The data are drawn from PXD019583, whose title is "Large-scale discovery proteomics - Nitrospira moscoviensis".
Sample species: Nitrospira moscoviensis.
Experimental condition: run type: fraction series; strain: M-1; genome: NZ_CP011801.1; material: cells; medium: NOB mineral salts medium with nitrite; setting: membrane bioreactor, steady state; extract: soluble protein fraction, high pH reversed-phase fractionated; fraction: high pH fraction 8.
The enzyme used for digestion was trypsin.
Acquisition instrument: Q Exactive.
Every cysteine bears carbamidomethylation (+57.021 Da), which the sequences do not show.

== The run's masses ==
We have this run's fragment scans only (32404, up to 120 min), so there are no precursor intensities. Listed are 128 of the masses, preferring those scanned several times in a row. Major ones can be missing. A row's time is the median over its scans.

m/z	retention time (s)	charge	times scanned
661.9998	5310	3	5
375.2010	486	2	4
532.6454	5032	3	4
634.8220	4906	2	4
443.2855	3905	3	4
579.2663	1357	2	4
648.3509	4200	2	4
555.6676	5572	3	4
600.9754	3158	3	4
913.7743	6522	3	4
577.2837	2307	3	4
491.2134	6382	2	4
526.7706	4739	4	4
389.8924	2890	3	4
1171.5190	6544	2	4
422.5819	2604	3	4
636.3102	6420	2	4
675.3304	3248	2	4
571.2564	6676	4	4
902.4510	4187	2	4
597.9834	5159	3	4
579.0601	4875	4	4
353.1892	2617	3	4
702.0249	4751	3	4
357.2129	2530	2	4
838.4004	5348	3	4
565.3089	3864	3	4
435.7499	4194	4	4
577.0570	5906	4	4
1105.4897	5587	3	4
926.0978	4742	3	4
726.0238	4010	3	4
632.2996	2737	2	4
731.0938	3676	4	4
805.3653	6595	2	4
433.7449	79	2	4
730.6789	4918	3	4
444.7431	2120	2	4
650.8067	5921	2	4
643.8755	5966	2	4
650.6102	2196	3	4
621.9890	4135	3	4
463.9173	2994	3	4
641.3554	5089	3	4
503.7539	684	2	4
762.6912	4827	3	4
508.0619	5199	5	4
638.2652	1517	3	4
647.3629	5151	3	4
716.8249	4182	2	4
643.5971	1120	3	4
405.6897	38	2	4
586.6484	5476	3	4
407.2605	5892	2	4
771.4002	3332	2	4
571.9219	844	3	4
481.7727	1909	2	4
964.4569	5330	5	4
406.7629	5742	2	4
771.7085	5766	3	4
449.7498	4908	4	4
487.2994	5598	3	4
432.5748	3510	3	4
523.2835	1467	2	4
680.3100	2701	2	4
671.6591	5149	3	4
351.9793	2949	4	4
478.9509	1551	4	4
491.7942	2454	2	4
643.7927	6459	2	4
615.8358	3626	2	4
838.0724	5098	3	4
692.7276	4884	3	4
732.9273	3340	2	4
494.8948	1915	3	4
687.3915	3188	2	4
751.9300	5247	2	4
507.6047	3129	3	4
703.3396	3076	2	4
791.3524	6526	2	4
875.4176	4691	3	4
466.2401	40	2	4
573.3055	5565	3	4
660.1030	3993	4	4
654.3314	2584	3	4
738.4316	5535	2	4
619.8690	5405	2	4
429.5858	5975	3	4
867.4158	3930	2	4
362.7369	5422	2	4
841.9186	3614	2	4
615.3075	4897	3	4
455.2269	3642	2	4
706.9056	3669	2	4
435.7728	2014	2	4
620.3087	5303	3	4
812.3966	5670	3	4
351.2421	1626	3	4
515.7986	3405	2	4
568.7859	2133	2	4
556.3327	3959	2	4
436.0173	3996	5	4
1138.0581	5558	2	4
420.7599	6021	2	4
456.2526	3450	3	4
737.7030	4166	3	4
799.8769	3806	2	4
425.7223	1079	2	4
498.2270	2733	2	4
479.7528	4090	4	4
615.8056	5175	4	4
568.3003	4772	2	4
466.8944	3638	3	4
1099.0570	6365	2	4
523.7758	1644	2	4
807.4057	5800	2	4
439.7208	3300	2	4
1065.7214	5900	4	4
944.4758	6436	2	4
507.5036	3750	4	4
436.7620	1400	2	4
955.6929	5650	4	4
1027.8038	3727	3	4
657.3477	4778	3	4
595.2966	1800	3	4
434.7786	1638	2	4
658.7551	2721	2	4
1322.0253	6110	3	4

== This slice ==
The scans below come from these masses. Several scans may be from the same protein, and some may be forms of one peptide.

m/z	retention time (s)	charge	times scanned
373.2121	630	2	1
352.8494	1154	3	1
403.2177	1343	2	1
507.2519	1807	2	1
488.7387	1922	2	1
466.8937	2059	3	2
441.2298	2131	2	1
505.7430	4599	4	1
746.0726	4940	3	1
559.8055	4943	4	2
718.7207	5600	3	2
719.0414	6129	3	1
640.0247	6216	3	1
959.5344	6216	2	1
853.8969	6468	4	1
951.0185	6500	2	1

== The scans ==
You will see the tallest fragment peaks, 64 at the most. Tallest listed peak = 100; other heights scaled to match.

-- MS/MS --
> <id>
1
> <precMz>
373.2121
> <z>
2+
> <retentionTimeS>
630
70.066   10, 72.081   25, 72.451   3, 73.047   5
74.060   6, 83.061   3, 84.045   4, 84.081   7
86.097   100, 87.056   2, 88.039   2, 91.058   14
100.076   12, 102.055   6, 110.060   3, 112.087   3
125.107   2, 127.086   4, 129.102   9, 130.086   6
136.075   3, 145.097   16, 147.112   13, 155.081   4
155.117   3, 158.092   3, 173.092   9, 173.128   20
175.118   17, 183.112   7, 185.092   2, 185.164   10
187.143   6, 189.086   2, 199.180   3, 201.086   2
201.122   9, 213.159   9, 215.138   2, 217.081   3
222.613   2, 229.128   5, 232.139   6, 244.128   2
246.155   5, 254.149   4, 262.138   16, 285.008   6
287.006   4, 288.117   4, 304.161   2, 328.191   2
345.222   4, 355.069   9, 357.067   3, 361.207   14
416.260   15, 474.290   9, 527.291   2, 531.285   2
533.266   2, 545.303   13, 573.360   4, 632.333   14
Putative peptide: LSEAVAR [near certain]
From: Putative Oligoendopeptidase F (NITMOv2_3603, A0A0K2GGB6)
Marked peaks:
m/z 72.08: imm V
m/z 84.05: imm E-H2O
m/z 86.10: imm L/I
m/z 102.06: imm E
m/z 112.09: imm R-NH3
m/z 158.09: y1-NH3
m/z 173.09: int. EA-CO
m/z 173.13: a2
m/z 175.12: y1
m/z 183.11: b2-H2O
m/z 189.09: int. SE-CO
m/z 201.09: int. EA
m/z 201.12: b2
m/z 217.08: int. SE
m/z 229.13: y2-NH3
m/z 246.16: y2
m/z 288.12: int. SEA
m/z 345.22: y3
m/z 416.26: y4
m/z 527.29: y5-H2O
m/z 545.30: y5
m/z 632.33: y6

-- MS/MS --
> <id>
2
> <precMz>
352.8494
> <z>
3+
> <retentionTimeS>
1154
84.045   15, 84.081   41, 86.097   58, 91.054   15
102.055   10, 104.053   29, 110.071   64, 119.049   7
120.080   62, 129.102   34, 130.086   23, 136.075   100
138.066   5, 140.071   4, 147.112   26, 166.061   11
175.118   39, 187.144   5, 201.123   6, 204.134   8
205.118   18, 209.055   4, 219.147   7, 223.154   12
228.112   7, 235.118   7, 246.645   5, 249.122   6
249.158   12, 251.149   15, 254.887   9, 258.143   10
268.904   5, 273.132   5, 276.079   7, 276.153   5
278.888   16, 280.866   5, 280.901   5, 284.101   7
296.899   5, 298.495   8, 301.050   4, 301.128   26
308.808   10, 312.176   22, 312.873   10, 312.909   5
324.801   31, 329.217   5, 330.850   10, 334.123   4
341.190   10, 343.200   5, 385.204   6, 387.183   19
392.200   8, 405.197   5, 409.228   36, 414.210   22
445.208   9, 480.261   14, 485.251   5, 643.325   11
Putative peptide: YHLYAPHR [near certain]
From: Putative Oligoendopeptidase F (NITMOv2_3603, A0A0K2GGB6)
Marked peaks:
m/z 86.10: imm L/I
m/z 110.07: imm H
m/z 136.08: imm Y
m/z 175.12: y1
m/z 205.12: y3++
m/z 223.15: int. HL-CO
m/z 235.12: int. PH
m/z 251.15: int. HL
m/z 273.13: a2
m/z 298.50: y7+++
m/z 301.13: b2
m/z 312.18: y2
m/z 392.20: y3-NH3
m/z 409.23: y3
m/z 414.21: b3
m/z 480.26: y4
m/z 485.25: int. HLYA
m/z 643.33: y5

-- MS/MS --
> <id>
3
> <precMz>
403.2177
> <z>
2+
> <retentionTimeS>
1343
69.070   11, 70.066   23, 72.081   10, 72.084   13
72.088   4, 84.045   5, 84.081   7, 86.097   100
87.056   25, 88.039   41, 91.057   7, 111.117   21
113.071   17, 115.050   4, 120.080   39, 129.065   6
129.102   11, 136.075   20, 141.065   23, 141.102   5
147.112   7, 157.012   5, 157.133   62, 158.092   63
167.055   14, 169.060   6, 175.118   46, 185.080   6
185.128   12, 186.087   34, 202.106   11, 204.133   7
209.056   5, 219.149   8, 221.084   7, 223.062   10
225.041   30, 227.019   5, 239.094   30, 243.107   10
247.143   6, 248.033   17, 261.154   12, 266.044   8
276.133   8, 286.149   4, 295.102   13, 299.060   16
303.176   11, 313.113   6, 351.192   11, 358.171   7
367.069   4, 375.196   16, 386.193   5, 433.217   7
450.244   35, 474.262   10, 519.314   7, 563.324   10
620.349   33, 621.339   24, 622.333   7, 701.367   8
Putative peptide: NAGIFQR [near certain]
From: Putative Oligoendopeptidase F (NITMOv2_3603, A0A0K2GGB6)
Marked peaks:
m/z 84.05: imm Q-NH3
m/z 86.10: imm L/I
m/z 87.06: a1
m/z 120.08: imm F
m/z 129.07: int. AG
m/z 158.09: a2
m/z 169.06: b2-NH3
m/z 175.12: y1
m/z 186.09: b2
m/z 243.11: b3
m/z 276.13: int. FQ
m/z 286.15: y2-NH3
m/z 303.18: y2
m/z 433.22: y3-NH3
m/z 450.24: y3
m/z 563.32: y4
m/z 620.35: y5

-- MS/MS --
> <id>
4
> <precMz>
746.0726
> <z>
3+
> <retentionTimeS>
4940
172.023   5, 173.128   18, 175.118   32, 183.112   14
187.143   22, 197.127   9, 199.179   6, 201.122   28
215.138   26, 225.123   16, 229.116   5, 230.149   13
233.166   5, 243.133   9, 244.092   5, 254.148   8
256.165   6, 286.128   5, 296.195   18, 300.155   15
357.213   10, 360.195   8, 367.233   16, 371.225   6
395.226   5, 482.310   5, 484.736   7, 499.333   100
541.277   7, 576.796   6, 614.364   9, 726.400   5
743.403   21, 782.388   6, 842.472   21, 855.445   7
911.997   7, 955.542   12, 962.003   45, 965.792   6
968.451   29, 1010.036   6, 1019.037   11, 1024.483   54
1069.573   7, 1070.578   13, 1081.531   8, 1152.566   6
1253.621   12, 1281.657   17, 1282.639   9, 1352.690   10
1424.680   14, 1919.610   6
Putative peptide: VTIPDRWNLADLVEDPVKR [near certain]
From: Putative Oligoendopeptidase F (NITMOv2_3603, A0A0K2GGB6)
Marked peaks:
m/z 173.13: a2
m/z 175.12: y1
m/z 183.11: b2-H2O
m/z 187.14: int. TI-CO
m/z 197.13: int. PV
m/z 201.12: b2
m/z 215.14: int. TI
m/z 229.12: int. DL
m/z 296.20: b3-H2O
m/z 482.31: y4-NH3
m/z 499.33: y4
m/z 614.36: y5
m/z 743.40: y6
m/z 782.39: int. PDRWNL
m/z 842.47: y7
m/z 955.54: y8
m/z 962.00: y16++
m/z 1010.04: y17-NH3++
m/z 1070.58: y9
m/z 1281.66: b11
Apparently also in the isolation window: ELGILTVGVVTKPFQYEGQR/3 at m/z 745.41, with b2 243.13, b3 300.16, y3 360.20, y8 1024.48, y10 1253.62, y11 1352.69

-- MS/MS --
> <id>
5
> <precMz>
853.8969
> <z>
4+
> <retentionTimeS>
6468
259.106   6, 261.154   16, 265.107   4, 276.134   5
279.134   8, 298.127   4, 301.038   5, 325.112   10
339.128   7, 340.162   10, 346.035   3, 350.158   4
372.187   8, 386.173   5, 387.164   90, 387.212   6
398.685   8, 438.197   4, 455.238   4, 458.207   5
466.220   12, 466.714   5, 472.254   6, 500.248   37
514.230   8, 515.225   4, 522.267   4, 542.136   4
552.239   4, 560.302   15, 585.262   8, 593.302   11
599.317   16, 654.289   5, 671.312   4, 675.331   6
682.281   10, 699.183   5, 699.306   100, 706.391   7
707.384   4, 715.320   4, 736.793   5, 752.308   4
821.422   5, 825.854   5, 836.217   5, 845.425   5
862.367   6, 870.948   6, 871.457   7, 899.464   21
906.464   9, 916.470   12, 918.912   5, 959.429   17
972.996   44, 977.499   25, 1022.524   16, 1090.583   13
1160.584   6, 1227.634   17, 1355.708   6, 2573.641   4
Putative peptide: none found

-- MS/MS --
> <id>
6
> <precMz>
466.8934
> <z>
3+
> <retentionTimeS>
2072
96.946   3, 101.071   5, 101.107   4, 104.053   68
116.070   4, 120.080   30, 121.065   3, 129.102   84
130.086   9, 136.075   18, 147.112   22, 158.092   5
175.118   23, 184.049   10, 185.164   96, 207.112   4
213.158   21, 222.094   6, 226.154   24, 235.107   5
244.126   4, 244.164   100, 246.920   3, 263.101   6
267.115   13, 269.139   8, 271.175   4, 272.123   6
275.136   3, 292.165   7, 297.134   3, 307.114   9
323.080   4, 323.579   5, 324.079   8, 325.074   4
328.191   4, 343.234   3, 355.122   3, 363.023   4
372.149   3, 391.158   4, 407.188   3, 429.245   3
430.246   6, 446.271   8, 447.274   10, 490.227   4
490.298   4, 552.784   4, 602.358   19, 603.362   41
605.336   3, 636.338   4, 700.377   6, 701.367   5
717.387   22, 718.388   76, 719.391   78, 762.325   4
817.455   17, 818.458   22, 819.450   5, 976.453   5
Putative peptide: MYKDQGADFVPK [near certain]
From: Putative Oligoendopeptidase F (NITMOv2_3603, A0A0K2GGB6)
Marked peaks:
m/z 101.07: imm Q
m/z 101.11: imm K
m/z 104.05: imm M
m/z 120.08: imm F
m/z 129.10: y1-H2O
m/z 130.09: y1-NH3
m/z 136.08: imm Y
m/z 147.11: y1
m/z 226.15: y2-H2O
m/z 244.16: y2
m/z 267.12: a2
m/z 343.23: y3
m/z 372.15: int. DQGA
m/z 391.16: int. GADF
m/z 407.19: int. YKD
m/z 490.30: y4
m/z 552.78: y10++
m/z 605.34: y5

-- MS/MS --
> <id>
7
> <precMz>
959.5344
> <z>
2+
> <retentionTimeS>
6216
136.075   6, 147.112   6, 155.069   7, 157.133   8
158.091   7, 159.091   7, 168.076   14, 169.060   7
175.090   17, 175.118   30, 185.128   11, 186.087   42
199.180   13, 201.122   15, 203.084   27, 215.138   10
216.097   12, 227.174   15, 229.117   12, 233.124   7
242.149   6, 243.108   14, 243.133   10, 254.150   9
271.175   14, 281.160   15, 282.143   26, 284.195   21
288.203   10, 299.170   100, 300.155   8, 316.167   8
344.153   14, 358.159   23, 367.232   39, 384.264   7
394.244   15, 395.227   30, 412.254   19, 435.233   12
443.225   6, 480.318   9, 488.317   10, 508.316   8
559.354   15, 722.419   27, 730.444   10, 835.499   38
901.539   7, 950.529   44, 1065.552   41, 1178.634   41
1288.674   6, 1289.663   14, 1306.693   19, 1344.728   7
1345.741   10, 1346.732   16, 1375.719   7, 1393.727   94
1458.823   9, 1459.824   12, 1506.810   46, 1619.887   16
Putative peptide: QGLLLSQLDDIYATVLR [near certain]
From: Putative Oligoendopeptidase F (NITMOv2_3603, A0A0K2GGB6)
Marked peaks:
m/z 136.08: imm Y
m/z 158.09: a2
m/z 168.08: b2-H2O
m/z 169.06: b2-NH3
m/z 175.12: y1
m/z 186.09: b2
m/z 199.18: int. LL-CO
m/z 201.12: int. LS
m/z 216.10: int. SQ
m/z 227.17: int. LL
m/z 229.12: int. LD
m/z 242.15: int. QL
m/z 271.18: a3
m/z 281.16: b3-H2O
m/z 282.14: b3-NH3
m/z 284.20: int. GLL
m/z 288.20: y2
m/z 299.17: b3
m/z 394.24: b4-H2O
m/z 395.23: b4-NH3
m/z 412.25: b4
m/z 488.32: y4
m/z 508.32: b5-NH3
m/z 559.35: y5
m/z 722.42: y6
m/z 835.50: y7
m/z 950.53: y8
m/z 1065.55: y9
m/z 1178.63: y10
m/z 1288.67: y11-H2O
m/z 1289.66: y11-NH3
m/z 1306.69: y11
m/z 1375.72: y12-H2O
m/z 1393.73: y12
m/z 1506.81: y13
m/z 1619.89: y14

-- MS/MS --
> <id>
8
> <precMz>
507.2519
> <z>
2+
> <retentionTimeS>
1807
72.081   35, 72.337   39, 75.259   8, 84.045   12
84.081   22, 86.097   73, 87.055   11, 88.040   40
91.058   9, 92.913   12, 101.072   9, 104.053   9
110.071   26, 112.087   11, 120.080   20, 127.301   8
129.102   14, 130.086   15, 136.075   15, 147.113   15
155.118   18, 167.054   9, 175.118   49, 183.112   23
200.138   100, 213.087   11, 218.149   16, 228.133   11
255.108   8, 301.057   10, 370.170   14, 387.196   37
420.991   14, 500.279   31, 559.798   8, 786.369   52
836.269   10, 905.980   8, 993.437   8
Putative peptide: NLGNDIPDR [near certain]
From: Putative Oligoendopeptidase F (NITMOv2_3603, A0A0K2GGB6)
Marked peaks:
m/z 86.10: imm L/I
m/z 87.06: a1
m/z 88.04: imm D
m/z 112.09: imm R-NH3
m/z 175.12: y1
m/z 200.14: a2
m/z 213.09: int. PD
m/z 228.13: b2
m/z 370.17: y3-NH3
m/z 387.20: y3
m/z 500.28: y4
m/z 786.37: y7

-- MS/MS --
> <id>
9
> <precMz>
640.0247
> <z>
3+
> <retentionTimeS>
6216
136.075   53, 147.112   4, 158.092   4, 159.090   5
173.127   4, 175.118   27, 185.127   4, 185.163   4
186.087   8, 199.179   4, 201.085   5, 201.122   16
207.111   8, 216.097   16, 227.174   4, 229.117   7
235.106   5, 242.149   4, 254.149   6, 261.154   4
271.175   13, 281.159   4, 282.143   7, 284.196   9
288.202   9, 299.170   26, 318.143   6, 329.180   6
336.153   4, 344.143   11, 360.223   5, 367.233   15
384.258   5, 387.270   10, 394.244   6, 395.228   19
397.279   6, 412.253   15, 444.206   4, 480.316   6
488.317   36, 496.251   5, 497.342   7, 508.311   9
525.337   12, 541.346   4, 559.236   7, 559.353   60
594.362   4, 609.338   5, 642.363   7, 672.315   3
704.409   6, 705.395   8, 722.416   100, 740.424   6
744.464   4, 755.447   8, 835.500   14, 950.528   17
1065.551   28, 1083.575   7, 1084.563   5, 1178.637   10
Same neutral mass as scan 7, at another charge and at about the same time. The peaks in common include that scan's y2, y4, y5, y6, y7, y8, y9 and y10.
Putative peptide: QGLLLSQLDDIYATVLR [near certain]
From: Putative Oligoendopeptidase F (NITMOv2_3603, A0A0K2GGB6)
Marked peaks:
m/z 136.08: imm Y
m/z 158.09: a2
m/z 173.13: int. LS-CO
m/z 175.12: y1
m/z 186.09: b2
m/z 199.18: int. LL-CO
m/z 201.12: int. LS
m/z 207.11: int. YA-CO
m/z 216.10: int. SQ
m/z 227.17: int. LL
m/z 229.12: int. LD
m/z 235.11: int. YA
m/z 242.15: int. QL
m/z 271.18: a3
m/z 281.16: b3-H2O
m/z 282.14: b3-NH3
m/z 284.20: int. GLL
m/z 288.20: y2
m/z 299.17: b3
m/z 318.14: int. YAT-H2O
m/z 329.18: int. LSQ
m/z 336.15: int. YAT
m/z 344.14: int. LDD
m/z 384.26: a4
m/z 387.27: y3
m/z 394.24: b4-H2O
m/z 395.23: b4-NH3
m/z 397.28: int. GLLL
m/z 412.25: b4
m/z 444.21: int. SQLD
m/z 488.32: y4
m/z 497.34: a5
m/z 508.31: b5-NH3
m/z 525.34: b5
m/z 541.35: y5-H2O
m/z 559.35: y5
m/z 594.36: b6-H2O
m/z 704.41: y6-H2O
m/z 705.40: y6-NH3
m/z 722.42: y6
m/z 740.42: b7
m/z 835.50: y7
m/z 950.53: y8
m/z 1065.55: y9
m/z 1178.64: y10

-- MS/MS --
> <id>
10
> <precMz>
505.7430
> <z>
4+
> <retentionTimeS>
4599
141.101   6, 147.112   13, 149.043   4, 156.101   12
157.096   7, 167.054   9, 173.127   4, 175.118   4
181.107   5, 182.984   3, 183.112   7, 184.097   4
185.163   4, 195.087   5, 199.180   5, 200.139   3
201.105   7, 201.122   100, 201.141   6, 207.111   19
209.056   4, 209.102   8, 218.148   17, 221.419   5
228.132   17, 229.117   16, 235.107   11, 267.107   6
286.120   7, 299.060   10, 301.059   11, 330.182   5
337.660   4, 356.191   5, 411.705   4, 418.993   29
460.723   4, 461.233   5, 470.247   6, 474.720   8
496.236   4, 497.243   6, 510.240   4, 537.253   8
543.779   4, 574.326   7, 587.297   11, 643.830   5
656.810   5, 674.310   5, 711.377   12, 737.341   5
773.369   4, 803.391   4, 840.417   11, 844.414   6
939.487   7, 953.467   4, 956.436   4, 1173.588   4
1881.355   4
Putative peptide: DIATMAHELGHAVHGMMAK [very likely]
From: Putative Oligoendopeptidase F (NITMOv2_3603, A0A0K2GGB6)
Marked peaks:
m/z 147.11: y1
m/z 200.14: y2-H2O
m/z 201.12: a2
m/z 218.15: y2
m/z 229.12: b2
m/z 337.66: y6++
m/z 537.25: y5
m/z 674.31: y6
m/z 773.37: y7
m/z 844.41: y8
Apparently also in the isolation window: GGIISFVEHLNEAK/3 at m/z 505.27, with b3 228.13, y4 461.23, y6 711.38, y7 840.42, y8 939.49, y10 1173.59

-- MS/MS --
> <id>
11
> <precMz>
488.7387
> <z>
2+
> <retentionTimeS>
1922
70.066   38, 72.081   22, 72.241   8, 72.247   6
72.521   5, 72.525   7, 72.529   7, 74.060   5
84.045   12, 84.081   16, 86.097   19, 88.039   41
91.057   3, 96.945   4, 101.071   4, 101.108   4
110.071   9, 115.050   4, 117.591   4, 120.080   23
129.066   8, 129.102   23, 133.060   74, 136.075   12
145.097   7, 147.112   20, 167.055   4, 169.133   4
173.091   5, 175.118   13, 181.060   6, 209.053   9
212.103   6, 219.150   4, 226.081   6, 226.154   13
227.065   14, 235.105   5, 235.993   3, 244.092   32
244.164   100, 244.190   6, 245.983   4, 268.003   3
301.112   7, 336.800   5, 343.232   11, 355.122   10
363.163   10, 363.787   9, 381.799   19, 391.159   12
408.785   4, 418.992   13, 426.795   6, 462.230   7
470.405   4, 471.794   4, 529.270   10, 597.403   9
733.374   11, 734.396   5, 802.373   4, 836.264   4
Compared with scan 6, the neutral mass is about 422.20 Da lighter. Recurring here: that scan's y1, y2 and y3.
Putative peptide: DQGADFVPK [near certain]
From: Putative Oligoendopeptidase F (NITMOv2_3603, A0A0K2GGB6)
Marked peaks:
m/z 70.07: imm P
m/z 72.08: imm V
m/z 84.05: imm Q-NH3
m/z 84.08: imm K-NH3
m/z 88.04: a1
m/z 101.07: imm Q
m/z 101.11: imm K
m/z 120.08: imm F
m/z 129.07: int. GA
m/z 129.10: y1-H2O
m/z 147.11: y1
m/z 226.08: b2-H2O
m/z 226.15: y2-H2O
m/z 227.07: b2-NH3
m/z 244.09: b2
m/z 244.16: y2
m/z 301.11: b3
m/z 343.23: y3
m/z 355.12: b4-NH3
m/z 391.16: int. GADF

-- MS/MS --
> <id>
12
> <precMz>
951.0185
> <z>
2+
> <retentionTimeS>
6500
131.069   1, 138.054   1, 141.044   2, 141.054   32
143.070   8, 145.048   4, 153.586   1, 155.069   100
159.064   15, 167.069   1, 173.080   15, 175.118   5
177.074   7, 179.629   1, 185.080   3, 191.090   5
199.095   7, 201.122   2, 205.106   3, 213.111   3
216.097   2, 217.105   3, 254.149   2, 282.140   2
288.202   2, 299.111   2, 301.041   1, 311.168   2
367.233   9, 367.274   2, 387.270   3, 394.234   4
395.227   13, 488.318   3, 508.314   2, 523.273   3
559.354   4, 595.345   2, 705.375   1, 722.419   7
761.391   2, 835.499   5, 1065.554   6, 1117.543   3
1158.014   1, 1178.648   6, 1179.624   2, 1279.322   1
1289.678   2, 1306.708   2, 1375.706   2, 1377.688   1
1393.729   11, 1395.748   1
Relative to scan 9, this peptide measures about 17.03 Da lighter. Recurring here: that scan's y2, y3, y4, y5, y6, y7, y9 and y10. Shifted by that mass: that scan's b3 to 282.14, b4 to 395.23, b5 to 508.31.
Putative peptide: [-17.0265]-QGLLLSQLDDIYATVLR [near certain]
From: Putative Oligoendopeptidase F (NITMOv2_3603, A0A0K2GGB6)
Marked peaks:
m/z 175.12: y1
m/z 254.15: a3
m/z 282.14: b3
m/z 288.20: y2
m/z 367.23: a4
m/z 387.27: y3
m/z 395.23: b4
m/z 488.32: y4
m/z 508.31: b5
m/z 559.35: y5
m/z 595.35: b6
m/z 722.42: y6
m/z 835.50: y7
m/z 1065.55: y9
m/z 1178.65: y10
m/z 1179.62: b11
m/z 1289.68: y11-NH3
m/z 1306.71: y11
m/z 1375.71: y12-H2O
m/z 1393.73: y12

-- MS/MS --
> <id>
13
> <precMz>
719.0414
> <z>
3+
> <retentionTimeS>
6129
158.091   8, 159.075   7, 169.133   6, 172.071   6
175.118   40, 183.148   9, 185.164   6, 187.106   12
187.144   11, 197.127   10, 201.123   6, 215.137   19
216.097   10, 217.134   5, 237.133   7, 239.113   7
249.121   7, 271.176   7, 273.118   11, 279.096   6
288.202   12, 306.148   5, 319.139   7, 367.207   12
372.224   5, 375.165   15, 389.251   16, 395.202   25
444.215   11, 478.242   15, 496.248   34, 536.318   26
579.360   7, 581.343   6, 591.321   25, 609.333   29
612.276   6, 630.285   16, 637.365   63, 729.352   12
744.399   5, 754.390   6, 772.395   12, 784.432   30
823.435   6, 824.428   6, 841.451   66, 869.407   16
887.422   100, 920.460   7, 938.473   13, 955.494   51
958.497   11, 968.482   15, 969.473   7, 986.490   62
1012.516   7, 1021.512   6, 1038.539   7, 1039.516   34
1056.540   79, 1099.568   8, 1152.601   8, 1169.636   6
Putative peptide: SAVHTLYDVITNGFTFTLR [near certain]
From: Putative Oligoendopeptidase F (NITMOv2_3603, A0A0K2GGB6)
Marked peaks:
m/z 158.09: y1-NH3
m/z 159.08: b2
m/z 172.07: int. NG
m/z 175.12: y1
m/z 187.14: int. TL-CO
m/z 197.13: int. TL-H2O
m/z 215.14: int. TL
m/z 216.10: int. TN
m/z 237.13: int. VH
m/z 239.11: int. HT
m/z 249.12: int. FT
m/z 271.18: y2-NH3
m/z 273.12: int. TNG
m/z 279.10: int. YD
m/z 288.20: y2
m/z 319.14: int. NGF
m/z 367.21: a4
m/z 372.22: y3-NH3
m/z 389.25: y3
m/z 395.20: b4
m/z 444.22: b8++
m/z 478.24: b5-H2O
m/z 496.25: b5
m/z 536.32: y4
m/z 591.32: b6-H2O
m/z 609.33: b6
m/z 637.37: y5
m/z 744.40: a7
m/z 754.39: b7-H2O
m/z 772.40: b7
m/z 784.43: y6
m/z 823.44: y7-H2O
m/z 824.43: y7-NH3
m/z 841.45: y7
m/z 869.41: b8-H2O
m/z 887.42: b8
m/z 938.47: y8-NH3
m/z 955.49: y8
m/z 958.50: a9
m/z 968.48: b9-H2O
m/z 986.49: b9
m/z 1038.54: y9-H2O
m/z 1039.52: y9-NH3
m/z 1056.54: y9
m/z 1099.57: b10
m/z 1152.60: y10-NH3
m/z 1169.64: y10

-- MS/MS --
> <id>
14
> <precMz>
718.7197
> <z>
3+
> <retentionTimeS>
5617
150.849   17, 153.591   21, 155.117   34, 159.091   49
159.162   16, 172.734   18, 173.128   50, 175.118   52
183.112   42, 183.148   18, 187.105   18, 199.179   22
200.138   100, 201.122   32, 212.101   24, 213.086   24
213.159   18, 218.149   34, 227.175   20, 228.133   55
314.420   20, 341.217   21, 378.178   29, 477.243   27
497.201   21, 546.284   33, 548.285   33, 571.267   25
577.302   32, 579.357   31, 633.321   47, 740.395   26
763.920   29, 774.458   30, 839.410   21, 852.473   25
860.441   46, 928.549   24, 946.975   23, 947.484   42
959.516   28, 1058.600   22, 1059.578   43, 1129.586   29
Putative peptide: NLGNDIPDRAVDVLLAVCAK selected as M+1 [very likely]
From: Putative Oligoendopeptidase F (NITMOv2_3603, A0A0K2GGB6)
Marked peaks:
m/z 200.14: a2
m/z 201.12: y2-NH3
m/z 218.15: y2
m/z 228.13: b2
m/z 378.18: y3
m/z 477.24: y4
m/z 497.20: b5-NH3
m/z 548.29: y5
m/z 763.92: y14++
m/z 774.46: y7

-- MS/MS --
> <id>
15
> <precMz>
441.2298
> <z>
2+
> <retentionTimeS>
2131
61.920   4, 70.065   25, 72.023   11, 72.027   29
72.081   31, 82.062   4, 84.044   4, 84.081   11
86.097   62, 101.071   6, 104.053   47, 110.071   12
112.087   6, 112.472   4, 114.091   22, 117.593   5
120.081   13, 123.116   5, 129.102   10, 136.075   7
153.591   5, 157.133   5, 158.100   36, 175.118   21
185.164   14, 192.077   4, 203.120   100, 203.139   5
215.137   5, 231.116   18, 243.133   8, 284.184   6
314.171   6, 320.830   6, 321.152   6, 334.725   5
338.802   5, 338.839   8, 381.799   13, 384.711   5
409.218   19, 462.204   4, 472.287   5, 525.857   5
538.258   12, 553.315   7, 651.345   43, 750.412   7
Putative peptide: MVLEAYR [near certain]
From: Putative Oligoendopeptidase F (NITMOv2_3603, A0A0K2GGB6)
Marked peaks:
m/z 72.08: imm V
m/z 84.04: imm E-H2O
m/z 86.10: imm L/I
m/z 104.05: imm M
m/z 112.09: imm R-NH3
m/z 136.08: imm Y
m/z 175.12: y1
m/z 203.12: a2
m/z 215.14: int. LE-CO
m/z 231.12: b2
m/z 243.13: int. LE
m/z 314.17: int. LEA
m/z 321.15: y2-NH3
m/z 409.22: y3
m/z 538.26: y4
m/z 651.35: y5
m/z 750.41: y6

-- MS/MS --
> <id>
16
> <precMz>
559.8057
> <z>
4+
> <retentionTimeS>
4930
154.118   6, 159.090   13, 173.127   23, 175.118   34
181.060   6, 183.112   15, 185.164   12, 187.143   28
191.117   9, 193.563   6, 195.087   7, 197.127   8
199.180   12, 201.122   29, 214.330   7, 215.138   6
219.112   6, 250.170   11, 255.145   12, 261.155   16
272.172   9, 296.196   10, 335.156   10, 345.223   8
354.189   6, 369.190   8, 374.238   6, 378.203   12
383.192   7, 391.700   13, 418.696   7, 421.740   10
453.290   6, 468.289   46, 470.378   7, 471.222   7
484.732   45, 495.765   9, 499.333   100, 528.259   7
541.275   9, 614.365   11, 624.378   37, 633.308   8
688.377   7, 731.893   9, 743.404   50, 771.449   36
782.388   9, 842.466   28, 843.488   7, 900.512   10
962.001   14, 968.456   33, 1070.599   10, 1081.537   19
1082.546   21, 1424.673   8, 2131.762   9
Same neutral mass as scan 4, in a different charge state and at about the same time. The peaks in common include scan 4's b2, y1, y4, y5, y6, y7 and y16++.
Putative peptide: VTIPDRWNLADLVEDPVKR [very likely]
From: Putative Oligoendopeptidase F (NITMOv2_3603, A0A0K2GGB6)
Marked peaks:
m/z 159.09: imm W
m/z 173.13: a2
m/z 175.12: y1
m/z 183.11: b2-H2O
m/z 201.12: b2
m/z 250.17: y4++
m/z 296.20: b3-H2O
m/z 369.19: int. PDR
m/z 421.74: y7++
m/z 499.33: y4
m/z 614.37: y5
m/z 743.40: y6
m/z 782.39: int. PDRWNL
m/z 842.47: y7
m/z 962.00: y16++

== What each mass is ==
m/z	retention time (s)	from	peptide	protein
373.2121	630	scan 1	LSEAVAR	Putative Oligoendopeptidase F (A0A0K2GGB6)
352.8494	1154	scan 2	YHLYAPHR	Putative Oligoendopeptidase F (A0A0K2GGB6)
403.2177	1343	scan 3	NAGIFQR	Putative Oligoendopeptidase F (A0A0K2GGB6)
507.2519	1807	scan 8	NLGNDIPDR	Putative Oligoendopeptidase F (A0A0K2GGB6)
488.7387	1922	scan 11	DQGADFVPK	Putative Oligoendopeptidase F (A0A0K2GGB6)
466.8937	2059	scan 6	MYKDQGADFVPK	Putative Oligoendopeptidase F (A0A0K2GGB6)
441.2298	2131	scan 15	MVLEAYR	Putative Oligoendopeptidase F (A0A0K2GGB6)
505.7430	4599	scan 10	DIATMAHELGHAVHGMMAK	Putative Oligoendopeptidase F (A0A0K2GGB6)
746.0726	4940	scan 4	VTIPDRWNLADLVEDPVKR	Putative Oligoendopeptidase F (A0A0K2GGB6)
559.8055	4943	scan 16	VTIPDRWNLADLVEDPVKR	Putative Oligoendopeptidase F (A0A0K2GGB6)
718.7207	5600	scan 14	NLGNDIPDRAVDVLLAVCAK selected as M+1	Putative Oligoendopeptidase F (A0A0K2GGB6)
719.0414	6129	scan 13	SAVHTLYDVITNGFTFTLR	Putative Oligoendopeptidase F (A0A0K2GGB6)
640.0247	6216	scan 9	QGLLLSQLDDIYATVLR	Putative Oligoendopeptidase F (A0A0K2GGB6)
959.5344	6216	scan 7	QGLLLSQLDDIYATVLR	Putative Oligoendopeptidase F (A0A0K2GGB6)
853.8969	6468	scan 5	no label	-
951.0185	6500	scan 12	[-17.0265]-QGLLLSQLDDIYATVLR	Putative Oligoendopeptidase F (A0A0K2GGB6)

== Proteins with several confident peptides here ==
- Scans 1, 2, 3, 4, 6, 7, 8, 9, 10, 11, 12, 13, 14, 15 and 16: 12 peptides of Putative Oligoendopeptidase F (NITMOv2_3603, A0A0K2GGB6). These scans cover residues 18-36, 73-79, 176-194, 266-292, 309-316, 330-336, 390-408, 448-464 and 543-554 of its 603 residues.